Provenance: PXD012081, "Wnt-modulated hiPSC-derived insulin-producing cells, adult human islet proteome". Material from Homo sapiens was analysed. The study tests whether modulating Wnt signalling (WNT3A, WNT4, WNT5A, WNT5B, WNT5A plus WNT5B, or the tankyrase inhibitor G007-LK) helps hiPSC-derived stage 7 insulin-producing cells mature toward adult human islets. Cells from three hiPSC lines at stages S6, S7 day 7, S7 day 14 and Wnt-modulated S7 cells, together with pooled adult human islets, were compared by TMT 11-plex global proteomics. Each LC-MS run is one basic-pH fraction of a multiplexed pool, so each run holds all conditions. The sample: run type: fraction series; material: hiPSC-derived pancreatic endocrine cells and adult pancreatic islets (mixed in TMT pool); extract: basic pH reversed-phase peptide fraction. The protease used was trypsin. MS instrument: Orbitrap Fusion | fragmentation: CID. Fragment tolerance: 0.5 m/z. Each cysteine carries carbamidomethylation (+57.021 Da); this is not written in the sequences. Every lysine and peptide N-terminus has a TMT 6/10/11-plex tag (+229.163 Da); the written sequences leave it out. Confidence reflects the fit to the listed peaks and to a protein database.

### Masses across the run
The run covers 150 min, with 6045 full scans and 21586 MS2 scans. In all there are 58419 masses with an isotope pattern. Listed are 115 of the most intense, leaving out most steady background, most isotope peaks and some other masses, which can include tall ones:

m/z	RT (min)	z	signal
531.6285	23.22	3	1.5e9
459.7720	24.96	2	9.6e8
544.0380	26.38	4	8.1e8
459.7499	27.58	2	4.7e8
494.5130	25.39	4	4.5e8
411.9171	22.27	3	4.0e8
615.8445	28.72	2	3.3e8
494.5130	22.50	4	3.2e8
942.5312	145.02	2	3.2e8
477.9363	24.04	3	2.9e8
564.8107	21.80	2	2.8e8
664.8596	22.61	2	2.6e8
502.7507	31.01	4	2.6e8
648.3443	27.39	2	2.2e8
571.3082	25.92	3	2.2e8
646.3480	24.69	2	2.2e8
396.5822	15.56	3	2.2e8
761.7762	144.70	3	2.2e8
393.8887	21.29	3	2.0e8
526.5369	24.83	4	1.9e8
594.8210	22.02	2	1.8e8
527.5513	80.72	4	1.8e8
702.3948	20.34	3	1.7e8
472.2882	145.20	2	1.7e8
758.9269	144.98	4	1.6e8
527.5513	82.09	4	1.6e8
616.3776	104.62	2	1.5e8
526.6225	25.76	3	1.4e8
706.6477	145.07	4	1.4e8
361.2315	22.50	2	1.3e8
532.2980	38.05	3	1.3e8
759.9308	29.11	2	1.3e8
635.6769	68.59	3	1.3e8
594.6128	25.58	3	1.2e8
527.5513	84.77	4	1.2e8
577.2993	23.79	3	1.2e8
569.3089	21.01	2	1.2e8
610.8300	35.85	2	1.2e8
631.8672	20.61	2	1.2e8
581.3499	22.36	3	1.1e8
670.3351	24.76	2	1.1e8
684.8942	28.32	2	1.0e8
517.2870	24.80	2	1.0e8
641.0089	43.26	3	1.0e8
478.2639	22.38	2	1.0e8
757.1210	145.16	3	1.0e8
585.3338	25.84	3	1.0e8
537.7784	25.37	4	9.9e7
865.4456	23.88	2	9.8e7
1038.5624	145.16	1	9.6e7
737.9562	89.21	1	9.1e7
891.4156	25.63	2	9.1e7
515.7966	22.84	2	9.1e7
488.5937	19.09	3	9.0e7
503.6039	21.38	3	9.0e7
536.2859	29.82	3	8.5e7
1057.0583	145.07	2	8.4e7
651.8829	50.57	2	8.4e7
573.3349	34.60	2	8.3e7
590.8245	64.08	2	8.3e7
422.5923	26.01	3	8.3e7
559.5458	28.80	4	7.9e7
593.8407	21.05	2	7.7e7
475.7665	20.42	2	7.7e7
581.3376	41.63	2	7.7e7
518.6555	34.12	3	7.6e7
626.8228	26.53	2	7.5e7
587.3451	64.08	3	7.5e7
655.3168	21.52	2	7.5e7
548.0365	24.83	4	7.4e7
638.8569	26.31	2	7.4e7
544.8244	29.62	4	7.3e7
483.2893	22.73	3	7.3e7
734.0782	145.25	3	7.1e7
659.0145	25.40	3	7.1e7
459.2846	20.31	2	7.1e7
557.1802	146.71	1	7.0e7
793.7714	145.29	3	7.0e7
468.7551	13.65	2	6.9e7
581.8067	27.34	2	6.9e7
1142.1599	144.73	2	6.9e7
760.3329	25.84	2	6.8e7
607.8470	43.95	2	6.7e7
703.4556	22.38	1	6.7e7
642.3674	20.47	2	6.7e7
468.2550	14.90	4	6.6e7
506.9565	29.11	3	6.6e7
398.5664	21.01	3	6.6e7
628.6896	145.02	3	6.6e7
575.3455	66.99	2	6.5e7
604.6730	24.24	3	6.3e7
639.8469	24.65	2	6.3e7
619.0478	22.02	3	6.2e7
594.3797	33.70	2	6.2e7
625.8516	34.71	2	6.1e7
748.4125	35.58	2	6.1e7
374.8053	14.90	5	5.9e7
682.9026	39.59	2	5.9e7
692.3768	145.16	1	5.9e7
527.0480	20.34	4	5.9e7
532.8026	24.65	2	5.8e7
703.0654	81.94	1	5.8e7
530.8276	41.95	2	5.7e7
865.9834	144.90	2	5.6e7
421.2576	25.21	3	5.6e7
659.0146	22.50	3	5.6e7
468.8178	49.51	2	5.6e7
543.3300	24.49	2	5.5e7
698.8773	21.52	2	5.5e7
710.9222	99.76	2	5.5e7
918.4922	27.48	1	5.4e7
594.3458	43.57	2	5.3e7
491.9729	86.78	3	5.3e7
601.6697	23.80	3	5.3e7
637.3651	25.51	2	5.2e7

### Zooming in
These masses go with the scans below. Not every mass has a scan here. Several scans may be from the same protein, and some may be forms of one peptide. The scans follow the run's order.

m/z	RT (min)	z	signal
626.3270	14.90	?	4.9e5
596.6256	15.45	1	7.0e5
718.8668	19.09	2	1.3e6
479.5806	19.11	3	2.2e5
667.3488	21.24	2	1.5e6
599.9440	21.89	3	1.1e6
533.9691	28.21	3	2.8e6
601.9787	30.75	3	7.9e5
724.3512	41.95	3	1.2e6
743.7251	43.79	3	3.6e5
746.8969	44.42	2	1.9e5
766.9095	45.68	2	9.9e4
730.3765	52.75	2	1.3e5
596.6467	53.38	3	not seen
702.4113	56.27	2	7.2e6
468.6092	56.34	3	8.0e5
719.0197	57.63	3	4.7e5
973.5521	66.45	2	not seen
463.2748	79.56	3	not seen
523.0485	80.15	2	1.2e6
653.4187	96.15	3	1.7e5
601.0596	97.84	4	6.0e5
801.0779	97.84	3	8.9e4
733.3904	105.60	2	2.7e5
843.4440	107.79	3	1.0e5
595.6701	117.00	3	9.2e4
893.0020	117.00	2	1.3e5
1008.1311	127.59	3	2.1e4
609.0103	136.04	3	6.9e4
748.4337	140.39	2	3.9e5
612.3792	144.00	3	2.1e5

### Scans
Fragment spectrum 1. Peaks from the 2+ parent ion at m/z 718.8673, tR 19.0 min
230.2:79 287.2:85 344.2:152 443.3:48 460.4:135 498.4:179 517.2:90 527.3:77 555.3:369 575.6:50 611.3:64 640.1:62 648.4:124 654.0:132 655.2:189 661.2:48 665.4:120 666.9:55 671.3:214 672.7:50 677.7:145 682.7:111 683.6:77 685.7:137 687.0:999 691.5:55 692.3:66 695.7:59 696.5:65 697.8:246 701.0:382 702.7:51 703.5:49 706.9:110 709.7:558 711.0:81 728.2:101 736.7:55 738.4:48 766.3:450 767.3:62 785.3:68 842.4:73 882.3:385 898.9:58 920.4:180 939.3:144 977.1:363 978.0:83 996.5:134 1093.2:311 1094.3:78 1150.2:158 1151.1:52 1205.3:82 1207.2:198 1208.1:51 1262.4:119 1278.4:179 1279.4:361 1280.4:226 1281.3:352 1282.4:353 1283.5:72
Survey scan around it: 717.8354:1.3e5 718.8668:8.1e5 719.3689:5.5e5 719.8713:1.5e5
Assignment: GGPGGPGGPGGPMGR (almost certain, 99%)
Annotated peaks:
mz,ion
709.7,parent-18^2
766.3,b8
882.3,y10
555.3,b5
1093.2,y13
671.3,y7
920.4,b10
498.4,b4
1150.2,y14
344.2,b2
939.3,y11
996.5,y12
1262.4,b14
728.2,y8
517.2,y5
287.2,b1
1205.3,b13
1094.3,y13 M+1
527.3,a5
785.3,y9
692.3,b7-17
691.5,b7-18
1151.1,y14 M+1
738.4,a8

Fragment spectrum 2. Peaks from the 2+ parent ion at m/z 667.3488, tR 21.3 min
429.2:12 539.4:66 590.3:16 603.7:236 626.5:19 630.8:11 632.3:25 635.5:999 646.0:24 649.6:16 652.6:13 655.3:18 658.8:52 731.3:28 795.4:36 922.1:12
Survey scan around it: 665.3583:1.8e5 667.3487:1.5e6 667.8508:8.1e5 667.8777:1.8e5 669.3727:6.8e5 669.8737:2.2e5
Assignment: GM[Oxidation]M[Oxidation]VDYK (about even, 60%)
Annotated peaks:
mz,ion
539.4,y2
795.4,b5

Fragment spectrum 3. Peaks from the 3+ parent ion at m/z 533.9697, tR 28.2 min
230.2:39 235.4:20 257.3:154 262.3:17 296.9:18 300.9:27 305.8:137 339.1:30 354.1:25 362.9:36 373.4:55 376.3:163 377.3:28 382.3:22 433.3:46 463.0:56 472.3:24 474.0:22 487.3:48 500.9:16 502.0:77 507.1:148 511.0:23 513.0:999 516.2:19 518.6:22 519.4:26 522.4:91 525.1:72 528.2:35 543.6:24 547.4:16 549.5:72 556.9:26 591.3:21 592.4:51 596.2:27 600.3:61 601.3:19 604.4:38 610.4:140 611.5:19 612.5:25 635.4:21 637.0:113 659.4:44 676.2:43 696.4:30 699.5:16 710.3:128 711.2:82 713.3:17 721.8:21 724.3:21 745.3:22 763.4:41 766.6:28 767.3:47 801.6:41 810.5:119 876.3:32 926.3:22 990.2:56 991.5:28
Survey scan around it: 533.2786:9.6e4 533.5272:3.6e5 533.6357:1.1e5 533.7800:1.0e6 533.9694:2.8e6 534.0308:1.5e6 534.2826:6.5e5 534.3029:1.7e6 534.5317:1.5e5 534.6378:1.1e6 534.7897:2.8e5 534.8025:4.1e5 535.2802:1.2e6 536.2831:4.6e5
Assignment: AVM[Oxidation]ESINPHK (almost certain, 99%)
Annotated peaks:
mz,ion
513.0,y2
376.3,y1
257.3,y2^2
610.4,y3
305.8,y3^2
676.2,b4
876.3,b6
377.3,y1 M+1
724.3,y4
611.5,y3 M+1

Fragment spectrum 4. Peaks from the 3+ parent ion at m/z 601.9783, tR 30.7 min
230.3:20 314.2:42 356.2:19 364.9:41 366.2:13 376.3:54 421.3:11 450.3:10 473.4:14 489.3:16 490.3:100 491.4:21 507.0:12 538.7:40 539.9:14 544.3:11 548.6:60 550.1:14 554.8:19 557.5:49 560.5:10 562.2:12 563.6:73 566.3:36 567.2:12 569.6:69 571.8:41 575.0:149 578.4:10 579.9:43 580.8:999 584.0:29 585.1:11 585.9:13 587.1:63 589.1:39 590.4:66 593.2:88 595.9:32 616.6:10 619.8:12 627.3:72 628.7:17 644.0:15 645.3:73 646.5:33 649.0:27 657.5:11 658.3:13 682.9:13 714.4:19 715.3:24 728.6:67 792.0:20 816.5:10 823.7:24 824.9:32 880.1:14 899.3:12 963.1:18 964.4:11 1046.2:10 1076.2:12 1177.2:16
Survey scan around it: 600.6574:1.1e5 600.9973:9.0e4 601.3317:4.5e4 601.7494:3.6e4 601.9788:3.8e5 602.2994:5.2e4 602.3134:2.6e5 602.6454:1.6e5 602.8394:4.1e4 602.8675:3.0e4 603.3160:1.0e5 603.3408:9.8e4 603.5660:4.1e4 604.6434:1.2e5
Assignment: WNDM[Oxidation]GNITHNK (almost certain, 99%)
Annotated peaks:
mz,ion
580.8,y8^2
490.3,y2
645.3,b3
376.3,y1
314.2,y3^2
364.9,y4^2
538.7,b7^2
649.0,b9-18^2
715.3,b10^2
491.4,y2 M+1

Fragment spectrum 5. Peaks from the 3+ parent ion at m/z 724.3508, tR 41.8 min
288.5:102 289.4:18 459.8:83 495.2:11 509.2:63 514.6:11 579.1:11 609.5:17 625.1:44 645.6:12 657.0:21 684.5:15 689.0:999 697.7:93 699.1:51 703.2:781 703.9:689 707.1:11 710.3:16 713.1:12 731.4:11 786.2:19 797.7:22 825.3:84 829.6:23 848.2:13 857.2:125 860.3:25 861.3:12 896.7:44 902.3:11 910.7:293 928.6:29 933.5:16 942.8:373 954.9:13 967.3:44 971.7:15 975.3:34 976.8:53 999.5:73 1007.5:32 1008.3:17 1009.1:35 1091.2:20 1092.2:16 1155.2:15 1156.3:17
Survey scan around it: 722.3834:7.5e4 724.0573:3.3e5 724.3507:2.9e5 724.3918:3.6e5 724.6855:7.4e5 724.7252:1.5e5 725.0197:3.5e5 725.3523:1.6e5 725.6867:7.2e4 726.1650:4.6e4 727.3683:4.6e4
Assignment: NDGSQERPYFM[Oxidation]SPELR (highly likely, 90%)
Annotated peaks:
mz,ion
942.8,b14^2
857.2,y14^2
288.5,y2
860.3,b6
829.6,b12^2
861.3,b6 M+1

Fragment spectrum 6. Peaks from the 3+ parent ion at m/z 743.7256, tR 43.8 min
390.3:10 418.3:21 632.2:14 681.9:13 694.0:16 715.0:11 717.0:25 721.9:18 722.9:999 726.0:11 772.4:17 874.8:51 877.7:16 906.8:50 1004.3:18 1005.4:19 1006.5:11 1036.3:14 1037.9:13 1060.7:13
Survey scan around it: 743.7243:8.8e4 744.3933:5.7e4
Assignment: GMPPPLR[Dimethyl]GGPGGPGGP[Oxidation]GGPMGR (less likely, 10%); GMPPPLR[Dimethyl]GGPGGPGGPGGPM[Oxidation]GR (less likely, 5%); GMPPPLR[Dimethyl]GGP[Oxidation]GGPGGPGGPMGR (less likely, 5%); GMPPPLR[Dimethyl]GGPGGP[Oxidation]GGPGGPMGR (less likely, 5%)
The site of the modification is ambiguous.
Annotated peaks (first sequence):
mz,ion
906.8,y20^2
418.3,b2

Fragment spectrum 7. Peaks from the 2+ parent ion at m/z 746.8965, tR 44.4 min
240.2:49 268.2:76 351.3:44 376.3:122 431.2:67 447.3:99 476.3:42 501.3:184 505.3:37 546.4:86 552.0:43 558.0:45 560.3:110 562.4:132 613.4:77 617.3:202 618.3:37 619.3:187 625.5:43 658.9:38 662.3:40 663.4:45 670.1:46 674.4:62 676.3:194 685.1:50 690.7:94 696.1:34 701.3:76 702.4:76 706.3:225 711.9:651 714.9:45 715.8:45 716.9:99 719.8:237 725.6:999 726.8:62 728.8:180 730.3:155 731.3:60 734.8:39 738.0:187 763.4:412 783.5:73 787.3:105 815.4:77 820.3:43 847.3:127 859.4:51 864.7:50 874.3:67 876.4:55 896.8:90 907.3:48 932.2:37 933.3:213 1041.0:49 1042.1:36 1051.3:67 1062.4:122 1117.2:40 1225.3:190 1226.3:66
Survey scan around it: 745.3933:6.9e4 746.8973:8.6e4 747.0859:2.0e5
Assignment: none found

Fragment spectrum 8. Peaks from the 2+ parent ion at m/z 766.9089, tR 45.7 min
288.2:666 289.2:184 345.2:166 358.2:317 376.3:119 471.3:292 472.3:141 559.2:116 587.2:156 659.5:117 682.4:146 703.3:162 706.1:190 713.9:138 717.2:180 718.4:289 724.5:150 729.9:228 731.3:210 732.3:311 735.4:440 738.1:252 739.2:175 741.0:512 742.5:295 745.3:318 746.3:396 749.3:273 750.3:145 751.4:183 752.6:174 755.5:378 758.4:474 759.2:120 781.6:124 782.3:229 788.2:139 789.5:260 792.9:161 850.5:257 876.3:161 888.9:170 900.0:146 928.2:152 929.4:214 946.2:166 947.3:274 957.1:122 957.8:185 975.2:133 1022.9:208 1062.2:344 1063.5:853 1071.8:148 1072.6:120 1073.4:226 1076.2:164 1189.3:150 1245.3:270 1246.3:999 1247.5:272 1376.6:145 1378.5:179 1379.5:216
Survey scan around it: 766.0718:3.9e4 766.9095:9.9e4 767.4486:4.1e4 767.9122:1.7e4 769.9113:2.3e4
Assignment: DLTSAASAPSDLR (almost certain, 98%)
Annotated peaks:
mz,ion
288.2,y2
745.3,y7
1245.3,b11
717.2,b5
345.2,b1
946.2,b8
587.2,y5
788.2,b6
559.2,b3

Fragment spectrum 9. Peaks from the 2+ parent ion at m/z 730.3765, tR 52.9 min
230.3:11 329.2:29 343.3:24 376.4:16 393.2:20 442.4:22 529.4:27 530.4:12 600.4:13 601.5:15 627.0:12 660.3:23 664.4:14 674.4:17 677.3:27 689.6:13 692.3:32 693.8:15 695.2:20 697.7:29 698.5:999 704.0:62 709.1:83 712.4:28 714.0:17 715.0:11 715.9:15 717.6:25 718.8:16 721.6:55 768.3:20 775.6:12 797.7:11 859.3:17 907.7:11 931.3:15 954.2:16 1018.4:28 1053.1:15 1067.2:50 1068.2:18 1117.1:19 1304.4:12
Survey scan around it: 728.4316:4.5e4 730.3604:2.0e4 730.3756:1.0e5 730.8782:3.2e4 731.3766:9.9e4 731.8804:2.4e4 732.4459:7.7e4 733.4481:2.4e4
Assignment: LVSYPYDM[Oxidation]AR (highly likely, 90%)
Annotated peaks:
mz,ion
721.6,parent-18^2
692.3,b4
1018.4,y8
529.4,b3
343.3,b1
442.4,b2
768.3,y6
530.4,b3 M+1

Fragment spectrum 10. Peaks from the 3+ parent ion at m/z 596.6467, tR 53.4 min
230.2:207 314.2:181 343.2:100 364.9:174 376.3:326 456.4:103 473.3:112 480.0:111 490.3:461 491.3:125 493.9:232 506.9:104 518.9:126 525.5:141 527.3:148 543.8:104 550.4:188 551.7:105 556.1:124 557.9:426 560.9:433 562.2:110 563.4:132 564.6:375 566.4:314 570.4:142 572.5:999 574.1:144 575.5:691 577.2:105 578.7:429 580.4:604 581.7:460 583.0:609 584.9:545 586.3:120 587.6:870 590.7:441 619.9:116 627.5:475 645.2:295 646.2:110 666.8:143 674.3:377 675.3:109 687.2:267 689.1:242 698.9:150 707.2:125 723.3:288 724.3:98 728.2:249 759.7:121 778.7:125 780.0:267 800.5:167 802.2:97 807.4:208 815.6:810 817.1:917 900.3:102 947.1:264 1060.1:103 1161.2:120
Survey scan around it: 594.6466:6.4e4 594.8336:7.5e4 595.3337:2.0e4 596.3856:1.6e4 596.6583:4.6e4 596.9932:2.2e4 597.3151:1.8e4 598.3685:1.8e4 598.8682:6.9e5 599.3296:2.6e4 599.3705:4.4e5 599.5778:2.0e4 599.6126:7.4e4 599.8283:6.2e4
Against scan 4, the neutral mass is about 15.99 Da lighter. Recurring here: that scan's b3, y1, y2 and y4^2. Shifted by that mass, divided by the ion's charge: scan 4's b10^2 to 707.2, y8^2 to 572.5.
Assignment: WNDMGNITHNK (almost certain, 99%)
Annotated peaks:
mz,ion
572.5,y8^2
627.5,y3
490.3,y2
581.7,b8^2
590.7,parent-18^3
376.3,y1
645.2,b3
687.2,y10^2
728.2,y4
364.9,y4^2
491.3,y2 M+1
707.2,b10^2
646.2,b3 M+1
506.9,y7^2

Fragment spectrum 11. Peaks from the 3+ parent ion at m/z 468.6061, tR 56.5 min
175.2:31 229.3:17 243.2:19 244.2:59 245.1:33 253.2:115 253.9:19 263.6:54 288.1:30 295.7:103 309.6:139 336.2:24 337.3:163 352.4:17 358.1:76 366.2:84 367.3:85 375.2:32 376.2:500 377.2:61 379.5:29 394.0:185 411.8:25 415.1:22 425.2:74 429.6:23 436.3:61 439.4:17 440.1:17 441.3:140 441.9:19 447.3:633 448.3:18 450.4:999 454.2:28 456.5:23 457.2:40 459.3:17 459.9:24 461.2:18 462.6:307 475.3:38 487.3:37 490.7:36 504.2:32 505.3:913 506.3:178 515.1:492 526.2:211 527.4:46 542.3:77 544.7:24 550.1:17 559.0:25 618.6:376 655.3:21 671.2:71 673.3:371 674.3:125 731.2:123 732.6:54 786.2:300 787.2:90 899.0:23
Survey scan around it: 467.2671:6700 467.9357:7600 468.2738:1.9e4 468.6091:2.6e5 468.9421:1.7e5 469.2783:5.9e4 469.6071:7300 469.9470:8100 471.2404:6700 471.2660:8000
Assignment: QM[Oxidation]LLFTHIR (almost certain, 99%)
Annotated peaks:
mz,ion
450.4,y7^2
505.3,b2
673.3,y5
462.6,parent-18^3
786.2,y6
526.2,y4
394.0,y6^2
506.3,b2 M+1
337.3,y5^2
441.3,y7-18^2
309.6,b3^2
674.3,y5 M+1
731.2,b4
253.2,b2^2
787.2,y6 M+1
366.2,b4^2
358.1,b1
425.2,y3
263.6,y4^2
527.4,y4 M+1
175.2,y1
288.1,y2
559.0,b7^2

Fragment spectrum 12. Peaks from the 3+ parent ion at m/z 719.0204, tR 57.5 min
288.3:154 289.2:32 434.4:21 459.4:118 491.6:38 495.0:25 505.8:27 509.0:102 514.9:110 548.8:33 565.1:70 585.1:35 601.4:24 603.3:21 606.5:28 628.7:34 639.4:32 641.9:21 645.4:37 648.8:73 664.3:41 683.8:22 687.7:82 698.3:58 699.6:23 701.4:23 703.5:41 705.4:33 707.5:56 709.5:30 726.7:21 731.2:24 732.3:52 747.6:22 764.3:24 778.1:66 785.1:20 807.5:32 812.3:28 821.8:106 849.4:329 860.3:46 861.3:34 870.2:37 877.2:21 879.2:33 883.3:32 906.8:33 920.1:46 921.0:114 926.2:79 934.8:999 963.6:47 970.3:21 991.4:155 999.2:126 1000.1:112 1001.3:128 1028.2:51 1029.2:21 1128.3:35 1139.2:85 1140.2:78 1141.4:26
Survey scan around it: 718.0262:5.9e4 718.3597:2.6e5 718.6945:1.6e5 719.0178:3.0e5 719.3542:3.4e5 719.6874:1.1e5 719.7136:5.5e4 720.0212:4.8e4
Compared with scan 5, the neutral mass is about 15.99 Da lighter. Shared peaks include that scan's b6 and y2. Moved by the same mass, divided by the ion's charge: scan 5's b12^2 to 821.8, b14^2 to 934.8.
Assignment: NDGSQERPYFMSPELR (almost certain, 99%)
Annotated peaks:
mz,ion
934.8,b14^2
991.4,b15^2
288.3,y2
459.4,b2
821.8,b12^2
509.0,b7^2
732.3,y6
860.3,b6
731.2,b5
601.4,y5
603.3,b4

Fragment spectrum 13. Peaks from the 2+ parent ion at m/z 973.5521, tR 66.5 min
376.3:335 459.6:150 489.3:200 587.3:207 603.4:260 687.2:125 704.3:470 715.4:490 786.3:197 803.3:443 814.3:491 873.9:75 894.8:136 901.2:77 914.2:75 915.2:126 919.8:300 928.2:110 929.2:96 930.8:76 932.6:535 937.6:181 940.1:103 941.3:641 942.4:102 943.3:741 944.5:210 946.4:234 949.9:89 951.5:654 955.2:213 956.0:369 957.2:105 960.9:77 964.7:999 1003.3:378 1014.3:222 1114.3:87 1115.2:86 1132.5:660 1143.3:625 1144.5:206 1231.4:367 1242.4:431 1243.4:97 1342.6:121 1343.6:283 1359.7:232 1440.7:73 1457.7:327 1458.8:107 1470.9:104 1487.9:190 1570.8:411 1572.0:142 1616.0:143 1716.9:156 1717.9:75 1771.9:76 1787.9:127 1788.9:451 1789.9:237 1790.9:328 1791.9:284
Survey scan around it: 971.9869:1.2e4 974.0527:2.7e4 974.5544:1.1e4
Assignment: TQQQVEAEVTNIK (almost certain, 99%)
Annotated peaks:
mz,ion
964.7,parent-18^2
943.3,b6
1132.5,y8
1143.3,b8
932.6,y6
814.3,b5
715.4,b4
704.3,y4
803.3,y5
1242.4,b9
1570.8,b12
1003.3,y7
1231.4,y9
376.3,y1
1457.7,b11
1343.6,b10
603.4,y3
1359.7,y10
1014.3,b7
587.3,b3
489.3,y2
786.3,a5 or y5-17
1487.9,y11
1616.0,y12
1572.0,b12 M+1
687.2,a4 or y4-17
1342.6,y10-17
1458.8,b11 M+1
1243.4,b9 M+1
914.2,y6-18
1440.7,b11-17

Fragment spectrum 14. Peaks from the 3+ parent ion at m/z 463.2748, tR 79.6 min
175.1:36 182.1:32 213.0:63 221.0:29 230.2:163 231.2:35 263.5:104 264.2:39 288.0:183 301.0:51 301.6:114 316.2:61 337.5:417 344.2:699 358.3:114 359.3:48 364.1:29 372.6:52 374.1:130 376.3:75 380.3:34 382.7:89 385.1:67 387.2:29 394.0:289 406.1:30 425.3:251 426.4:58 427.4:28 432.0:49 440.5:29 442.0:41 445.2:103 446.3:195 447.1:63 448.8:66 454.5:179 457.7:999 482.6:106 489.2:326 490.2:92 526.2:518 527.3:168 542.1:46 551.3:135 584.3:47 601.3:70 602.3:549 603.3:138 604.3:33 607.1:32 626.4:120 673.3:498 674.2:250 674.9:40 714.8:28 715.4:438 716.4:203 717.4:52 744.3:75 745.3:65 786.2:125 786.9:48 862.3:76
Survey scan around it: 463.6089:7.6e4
Against scan 11, this peptide measures about 15.99 Da lighter. The peaks in common include that scan's y1, y2, y3, y4, y4^2, y5, y5^2 and y6^2. Shifted by that mass, divided by the ion's charge: that scan's b2 to 489.2, b3^2 to 301.6, b4 to 715.4, b4^2 to 358.3, b7^2 to 551.3.
Assignment: QMLLFTHIR (almost certain, 99%)
Annotated peaks:
mz,ion
344.2,y8^3
602.3,b3
526.2,y4
673.3,y5
715.4,b4
337.5,y5^2
489.2,b2
394.0,y6^2
425.3,y3
674.2,y5 M+1
716.4,b4 M+1
288.0,y2
527.3,y4 M+1
603.3,b3 M+1
551.3,b7^2
358.3,b4^2
301.6,b3^2
482.6,b6^2
263.5,y4^2
490.2,b2 M+1
213.0,y3^2
426.4,y3 M+1
584.3,b3-18
175.1,y1

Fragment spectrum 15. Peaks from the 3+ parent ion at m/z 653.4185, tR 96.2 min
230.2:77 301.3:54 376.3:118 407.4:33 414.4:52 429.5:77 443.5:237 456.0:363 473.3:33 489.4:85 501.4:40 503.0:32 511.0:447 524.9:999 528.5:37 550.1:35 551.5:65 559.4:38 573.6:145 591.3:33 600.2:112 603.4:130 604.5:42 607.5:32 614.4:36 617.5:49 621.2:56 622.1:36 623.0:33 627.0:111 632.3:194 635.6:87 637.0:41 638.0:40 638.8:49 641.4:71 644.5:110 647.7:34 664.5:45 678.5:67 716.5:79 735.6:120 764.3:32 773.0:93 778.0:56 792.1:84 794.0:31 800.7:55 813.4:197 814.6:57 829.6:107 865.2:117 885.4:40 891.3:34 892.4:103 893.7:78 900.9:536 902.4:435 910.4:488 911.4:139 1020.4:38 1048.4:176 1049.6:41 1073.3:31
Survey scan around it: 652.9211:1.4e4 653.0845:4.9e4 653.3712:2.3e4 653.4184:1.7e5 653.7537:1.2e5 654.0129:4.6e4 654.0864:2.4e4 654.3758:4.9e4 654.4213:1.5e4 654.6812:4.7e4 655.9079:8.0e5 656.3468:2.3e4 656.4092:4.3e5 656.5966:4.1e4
Assignment: AINKYPPINLK (almost certain, 99%)
Annotated peaks:
mz,ion
524.9,b5^2
910.4,y6
456.0,y6^2
443.5,b4^2
813.4,y5
1048.4,b5
573.6,b6^2
911.4,y6 M+1
603.4,y3
735.6,b9^2
376.3,y1
829.6,y10^2
773.0,y9^2
489.4,y2
792.1,b10^2
716.5,y4
678.5,b8^2
301.3,b1
414.4,b2
604.5,y3 M+1
1049.6,b5 M+1
885.4,b4
407.4,y5^2

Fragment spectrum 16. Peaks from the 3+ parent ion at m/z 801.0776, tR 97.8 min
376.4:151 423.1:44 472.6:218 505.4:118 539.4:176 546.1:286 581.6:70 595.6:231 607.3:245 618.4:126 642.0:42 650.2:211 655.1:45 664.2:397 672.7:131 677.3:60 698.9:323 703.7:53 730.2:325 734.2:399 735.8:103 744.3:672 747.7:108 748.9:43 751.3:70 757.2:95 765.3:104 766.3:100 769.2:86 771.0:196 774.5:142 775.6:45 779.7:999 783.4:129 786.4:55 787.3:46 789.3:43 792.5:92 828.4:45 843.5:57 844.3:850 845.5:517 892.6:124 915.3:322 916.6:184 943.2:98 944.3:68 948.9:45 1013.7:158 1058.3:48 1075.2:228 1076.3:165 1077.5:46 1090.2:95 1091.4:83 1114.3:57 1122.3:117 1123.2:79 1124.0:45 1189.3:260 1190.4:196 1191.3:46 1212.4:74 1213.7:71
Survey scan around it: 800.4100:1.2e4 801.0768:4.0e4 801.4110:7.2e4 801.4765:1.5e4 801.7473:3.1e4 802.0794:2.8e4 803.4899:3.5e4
Assignment: FWNHEFVHCAPEIEK (almost certain, 99%)
Annotated peaks:
mz,ion
779.7,b10^2
844.3,y5
744.3,b9^2
845.5,y5 M+1
664.2,b8^2
730.2,y10^2
915.3,y6
1189.3,b7
595.6,b7^2 or b12^3
1075.2,y7
1190.4,b7 M+1
1076.3,y7 M+1
1013.7,b14^2
618.4,y3
892.6,b12^2
505.4,y2
943.2,b5
1090.2,b6
1091.4,b6 M+1
1212.4,y8
944.3,b5 M+1
677.3,b3
948.9,b13^2

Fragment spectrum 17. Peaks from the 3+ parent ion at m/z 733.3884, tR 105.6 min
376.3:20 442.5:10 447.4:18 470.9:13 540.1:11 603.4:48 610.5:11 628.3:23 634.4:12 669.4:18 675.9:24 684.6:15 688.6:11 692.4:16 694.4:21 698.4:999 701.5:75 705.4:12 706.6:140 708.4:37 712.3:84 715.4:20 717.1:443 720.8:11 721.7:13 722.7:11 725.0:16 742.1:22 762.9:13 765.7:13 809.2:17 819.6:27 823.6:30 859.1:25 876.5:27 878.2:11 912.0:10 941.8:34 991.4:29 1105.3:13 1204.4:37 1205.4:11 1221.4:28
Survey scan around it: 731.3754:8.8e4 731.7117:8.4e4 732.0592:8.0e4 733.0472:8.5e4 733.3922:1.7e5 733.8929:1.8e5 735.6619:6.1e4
Assignment: unassigned

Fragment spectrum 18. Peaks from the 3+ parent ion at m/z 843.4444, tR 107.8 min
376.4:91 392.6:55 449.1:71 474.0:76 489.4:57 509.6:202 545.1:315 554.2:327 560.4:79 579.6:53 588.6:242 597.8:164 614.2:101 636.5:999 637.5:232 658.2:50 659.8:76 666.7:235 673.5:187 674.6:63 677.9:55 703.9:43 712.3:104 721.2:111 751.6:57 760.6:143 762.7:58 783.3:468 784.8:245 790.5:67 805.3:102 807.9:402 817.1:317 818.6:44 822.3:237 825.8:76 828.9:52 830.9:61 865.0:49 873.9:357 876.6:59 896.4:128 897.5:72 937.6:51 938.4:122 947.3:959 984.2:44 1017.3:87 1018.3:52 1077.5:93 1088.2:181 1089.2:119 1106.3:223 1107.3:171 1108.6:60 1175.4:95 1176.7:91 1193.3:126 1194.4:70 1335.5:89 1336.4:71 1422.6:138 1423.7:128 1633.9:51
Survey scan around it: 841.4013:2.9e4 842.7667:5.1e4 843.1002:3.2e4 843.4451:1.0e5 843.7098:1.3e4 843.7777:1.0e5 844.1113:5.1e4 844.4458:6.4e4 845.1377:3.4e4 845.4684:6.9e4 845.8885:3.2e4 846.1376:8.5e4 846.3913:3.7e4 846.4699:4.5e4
Assignment: STAALSGEAASCSPIIM[Oxidation]PYK (almost certain, 99%)
Annotated peaks:
mz,ion
636.5,y3
947.3,b17^2
783.3,y4
807.9,b15-18^2
873.9,b16^2
554.2,y7^2
817.1,b15^2
545.1,b10^2
588.6,b11^2
637.5,y3 M+1
1106.3,y19^2 or y7
673.5,b5
1088.2,b10
760.6,b14^2
1422.6,b13
896.4,y5
1423.7,b13 M+1
938.4,b17-18^2 or b17-17^2
1089.2,b10 M+1
721.2,y10^2
1175.4,b11
1335.5,b12
1017.3,b9
560.4,b4
897.5,y5 M+1
1336.4,b12 M+1
674.6,b5 M+1
1018.3,b9 M+1

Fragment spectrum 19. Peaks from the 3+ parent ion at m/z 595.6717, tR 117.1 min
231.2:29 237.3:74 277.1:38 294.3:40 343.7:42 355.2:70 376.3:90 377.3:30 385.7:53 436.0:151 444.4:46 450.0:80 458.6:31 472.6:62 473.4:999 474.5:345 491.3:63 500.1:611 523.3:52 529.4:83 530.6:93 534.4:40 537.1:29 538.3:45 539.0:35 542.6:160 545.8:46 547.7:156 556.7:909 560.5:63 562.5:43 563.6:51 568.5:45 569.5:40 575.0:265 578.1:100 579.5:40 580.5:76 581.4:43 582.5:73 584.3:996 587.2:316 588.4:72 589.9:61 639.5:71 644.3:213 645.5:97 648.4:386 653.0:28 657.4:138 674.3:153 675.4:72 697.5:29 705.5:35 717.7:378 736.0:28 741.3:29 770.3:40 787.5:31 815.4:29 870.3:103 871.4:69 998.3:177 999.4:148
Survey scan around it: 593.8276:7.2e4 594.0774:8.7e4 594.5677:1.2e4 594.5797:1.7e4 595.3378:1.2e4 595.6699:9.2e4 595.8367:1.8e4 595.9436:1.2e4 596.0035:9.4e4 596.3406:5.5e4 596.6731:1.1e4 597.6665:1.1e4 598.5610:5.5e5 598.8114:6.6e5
Assignment: WIDPEQLSNPK (almost certain, 99%)
Annotated peaks:
mz,ion
473.4,y2
556.7,b7^2
500.1,b6^2
474.5,y2 M+1
587.2,y3
644.3,b3
998.3,b6
674.3,y4
436.0,b5^2
870.3,b5
645.5,b3 M+1
376.3,y1
529.4,b2
675.4,y4 M+1
871.4,b5 M+1
787.5,y5
377.3,y1 M+1
741.3,b4

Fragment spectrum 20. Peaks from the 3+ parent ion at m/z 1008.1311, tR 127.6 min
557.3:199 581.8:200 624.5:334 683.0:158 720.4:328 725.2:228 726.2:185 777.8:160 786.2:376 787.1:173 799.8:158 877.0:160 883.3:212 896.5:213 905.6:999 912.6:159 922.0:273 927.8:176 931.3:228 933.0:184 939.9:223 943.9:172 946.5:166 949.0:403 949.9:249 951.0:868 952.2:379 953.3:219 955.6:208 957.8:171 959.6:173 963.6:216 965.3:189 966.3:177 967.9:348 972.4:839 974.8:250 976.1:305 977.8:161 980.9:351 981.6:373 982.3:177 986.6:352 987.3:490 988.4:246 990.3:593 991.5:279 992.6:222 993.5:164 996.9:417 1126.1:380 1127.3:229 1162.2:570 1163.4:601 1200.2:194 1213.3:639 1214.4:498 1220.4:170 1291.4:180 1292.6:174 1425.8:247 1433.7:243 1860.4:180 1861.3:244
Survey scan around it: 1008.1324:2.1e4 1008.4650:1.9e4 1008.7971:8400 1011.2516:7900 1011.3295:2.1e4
Assignment: DLVYYENSPNFCEPNPETGSFGTR (almost certain, 99%)
Annotated peaks:
mz,ion
905.6,y16^2
951.0,y9
1213.3,b8
1162.2,y11
1214.4,b8 M+1
949.0,y17^2
1126.1,b7
952.2,y9 M+1
786.2,b11^2
1861.3,b13 M+1
1127.3,b7 M+1
931.3,b13^2
725.2,y7
883.3,b5
581.8,y11^2
1200.2,b18^2
1860.4,b13
1291.4,y12
1292.6,y12 M+1
799.8,y14^2

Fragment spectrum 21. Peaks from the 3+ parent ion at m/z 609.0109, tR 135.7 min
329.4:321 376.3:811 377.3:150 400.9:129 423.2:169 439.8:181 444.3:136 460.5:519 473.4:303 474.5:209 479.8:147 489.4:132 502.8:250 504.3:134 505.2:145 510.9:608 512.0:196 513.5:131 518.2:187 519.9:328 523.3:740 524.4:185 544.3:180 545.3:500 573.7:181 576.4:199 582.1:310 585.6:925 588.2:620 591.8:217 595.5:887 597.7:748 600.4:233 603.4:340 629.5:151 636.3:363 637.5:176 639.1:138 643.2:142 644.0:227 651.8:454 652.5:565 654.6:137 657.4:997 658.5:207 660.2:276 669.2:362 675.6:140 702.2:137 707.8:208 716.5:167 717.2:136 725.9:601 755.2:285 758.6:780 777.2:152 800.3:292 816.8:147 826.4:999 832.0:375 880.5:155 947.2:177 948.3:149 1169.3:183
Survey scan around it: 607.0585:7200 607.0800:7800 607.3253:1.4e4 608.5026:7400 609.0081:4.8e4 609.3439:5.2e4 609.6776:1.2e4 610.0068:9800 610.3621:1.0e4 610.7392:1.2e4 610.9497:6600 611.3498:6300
Assignment: LTPQMFNQLM[Oxidation]K (almost certain, 99%)
Annotated peaks:
mz,ion
595.5,b8^2
376.3,y1
523.3,y2
725.9,b10^2
651.8,b9^2
636.3,y3
603.4,parent-18^3
800.3,b5
524.4,y2 M+1
439.8,y5^2
637.5,y3 M+1
716.5,b10-18^2
377.3,y1 M+1
643.2,y8^2 or b9-18^2
444.3,b2
513.5,y6^2
400.9,b5^2

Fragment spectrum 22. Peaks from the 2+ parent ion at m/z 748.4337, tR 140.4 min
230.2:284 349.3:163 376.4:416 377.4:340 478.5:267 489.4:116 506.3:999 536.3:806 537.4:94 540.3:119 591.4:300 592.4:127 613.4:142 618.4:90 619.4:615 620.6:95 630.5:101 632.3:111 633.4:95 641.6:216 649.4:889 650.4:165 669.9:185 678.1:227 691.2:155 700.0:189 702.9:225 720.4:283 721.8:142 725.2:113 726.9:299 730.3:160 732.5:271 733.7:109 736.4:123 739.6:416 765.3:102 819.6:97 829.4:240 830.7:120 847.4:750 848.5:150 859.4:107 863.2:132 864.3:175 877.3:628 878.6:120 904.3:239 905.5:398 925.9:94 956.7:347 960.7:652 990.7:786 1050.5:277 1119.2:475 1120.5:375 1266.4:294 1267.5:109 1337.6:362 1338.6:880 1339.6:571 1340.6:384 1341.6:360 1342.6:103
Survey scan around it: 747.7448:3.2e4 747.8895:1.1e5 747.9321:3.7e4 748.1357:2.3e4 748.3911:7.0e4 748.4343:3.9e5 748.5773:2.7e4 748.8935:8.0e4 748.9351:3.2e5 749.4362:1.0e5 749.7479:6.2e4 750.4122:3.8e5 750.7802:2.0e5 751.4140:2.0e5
Assignment: FEIEVLCK (almost certain, 99%)
Annotated peaks:
mz,ion
506.3,b2
649.4,y3
536.3,y2
990.7,y6
847.4,b5
960.7,b6
877.3,y5
619.4,b3
376.4,y1
739.6,parent-18^2
591.4,a3
478.5,a2
829.4,b5-18
650.4,y3 M+1
349.3,a1
730.3,b4-18
848.5,b5 M+1
632.3,y3-17
620.6,b3 M+1
537.4,y2 M+1

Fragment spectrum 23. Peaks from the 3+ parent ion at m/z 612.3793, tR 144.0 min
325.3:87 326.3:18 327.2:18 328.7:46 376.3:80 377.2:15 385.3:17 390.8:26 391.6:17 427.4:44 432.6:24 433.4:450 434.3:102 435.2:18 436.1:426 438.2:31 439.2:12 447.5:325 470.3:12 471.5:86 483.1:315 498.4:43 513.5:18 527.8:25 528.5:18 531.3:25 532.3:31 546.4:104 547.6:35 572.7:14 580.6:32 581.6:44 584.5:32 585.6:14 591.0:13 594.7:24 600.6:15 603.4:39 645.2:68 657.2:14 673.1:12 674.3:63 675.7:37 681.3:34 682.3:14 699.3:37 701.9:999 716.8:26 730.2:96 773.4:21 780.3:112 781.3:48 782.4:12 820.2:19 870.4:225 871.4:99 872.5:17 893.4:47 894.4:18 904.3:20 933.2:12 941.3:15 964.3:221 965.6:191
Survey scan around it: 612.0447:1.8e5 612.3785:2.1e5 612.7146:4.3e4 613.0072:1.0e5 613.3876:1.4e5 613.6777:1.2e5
Assignment: GEAARRALQYLK with an M+1 precursor (less likely, 30%)
Annotated peaks:
mz,ion
436.1,b6^2
447.5,y5^2
483.1,y6^2
870.4,b6
780.3,y4
871.4,b6 M+1
730.2,b11^2
471.5,b7^2
376.3,y1
674.3,y9^2
781.3,y4 M+1
893.4,y5
390.8,y4^2
527.8,b8^2
894.4,y5 M+1
377.2,y1 M+1

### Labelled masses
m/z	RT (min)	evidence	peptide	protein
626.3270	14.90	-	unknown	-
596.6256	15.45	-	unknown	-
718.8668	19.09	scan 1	GGPGGPGGPGGPMGR	EWSR1
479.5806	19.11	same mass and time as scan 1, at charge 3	GGPGGPGGPGGPMGR	EWSR1
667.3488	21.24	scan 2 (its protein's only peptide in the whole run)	GM[Oxidation]M[Oxidation]VDYK (uncertain)	CLASRP, if the peptide is right (rests on one peptide)
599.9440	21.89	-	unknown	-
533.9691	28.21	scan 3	AVM[Oxidation]ESINPHK	ELP1
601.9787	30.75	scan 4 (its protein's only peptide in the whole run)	WNDM[Oxidation]GNITHNK	PTPN14 (rests on one peptide)
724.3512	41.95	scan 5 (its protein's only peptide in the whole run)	NDGSQERPYFM[Oxidation]SPELR	SLC44A2 (rests on one peptide)
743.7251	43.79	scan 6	GMPPPLR[Dimethyl]GGPGGPGGP[Oxidation]GGPMGR (only a guess)	EWSR1, if the peptide is right
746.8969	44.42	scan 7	unknown	-
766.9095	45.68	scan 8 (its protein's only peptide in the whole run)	DLTSAASAPSDLR	CILP2 (rests on one peptide)
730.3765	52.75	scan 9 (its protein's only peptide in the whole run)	LVSYPYDM[Oxidation]AR	AEBP1 (rests on one peptide)
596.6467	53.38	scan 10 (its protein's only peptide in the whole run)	WNDMGNITHNK	PTPN14 (rests on one peptide)
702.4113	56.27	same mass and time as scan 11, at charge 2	QM[Oxidation]LLFTHIR	HUWE1
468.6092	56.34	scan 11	QM[Oxidation]LLFTHIR	HUWE1
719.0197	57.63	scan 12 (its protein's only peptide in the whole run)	NDGSQERPYFMSPELR	SLC44A2 (rests on one peptide)
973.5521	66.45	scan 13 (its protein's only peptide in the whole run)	TQQQVEAEVTNIK	COPS7B (rests on one peptide)
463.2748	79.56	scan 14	QMLLFTHIR	HUWE1
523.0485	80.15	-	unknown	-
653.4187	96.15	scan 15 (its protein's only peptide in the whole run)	AINKYPPINLK	COL6A6 (rests on one peptide)
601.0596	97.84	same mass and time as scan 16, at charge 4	FWNHEFVHCAPEIEK	CNOT1
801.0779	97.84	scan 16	FWNHEFVHCAPEIEK	CNOT1
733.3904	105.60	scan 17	unknown	-
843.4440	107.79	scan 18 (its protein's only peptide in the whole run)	STAALSGEAASCSPIIM[Oxidation]PYK	MAP7 (rests on one peptide)
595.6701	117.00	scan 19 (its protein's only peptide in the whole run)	WIDPEQLSNPK	ZIC2 (rests on one peptide)
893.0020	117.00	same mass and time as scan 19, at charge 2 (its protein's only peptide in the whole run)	WIDPEQLSNPK	ZIC2 (rests on one peptide)
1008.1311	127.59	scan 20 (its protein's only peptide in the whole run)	DLVYYENSPNFCEPNPETGSFGTR	WNT3 (rests on one peptide)
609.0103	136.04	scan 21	LTPQMFNQLM[Oxidation]K	EIF4G3
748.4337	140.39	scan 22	FEIEVLCK	CNOT1
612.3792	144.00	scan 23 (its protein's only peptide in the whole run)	GEAARRALQYLK with an M+1 precursor (only a guess)	TARBP2, if the peptide is right (rests on one peptide)

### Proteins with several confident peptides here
- Scans 16 and 22: 2 peptides of CCR4-NOT transcription complex subunit 1 (CNOT1, A5YKK6). These scans cover residues 1281-1288 and 2337-2351 of its 2376 residues.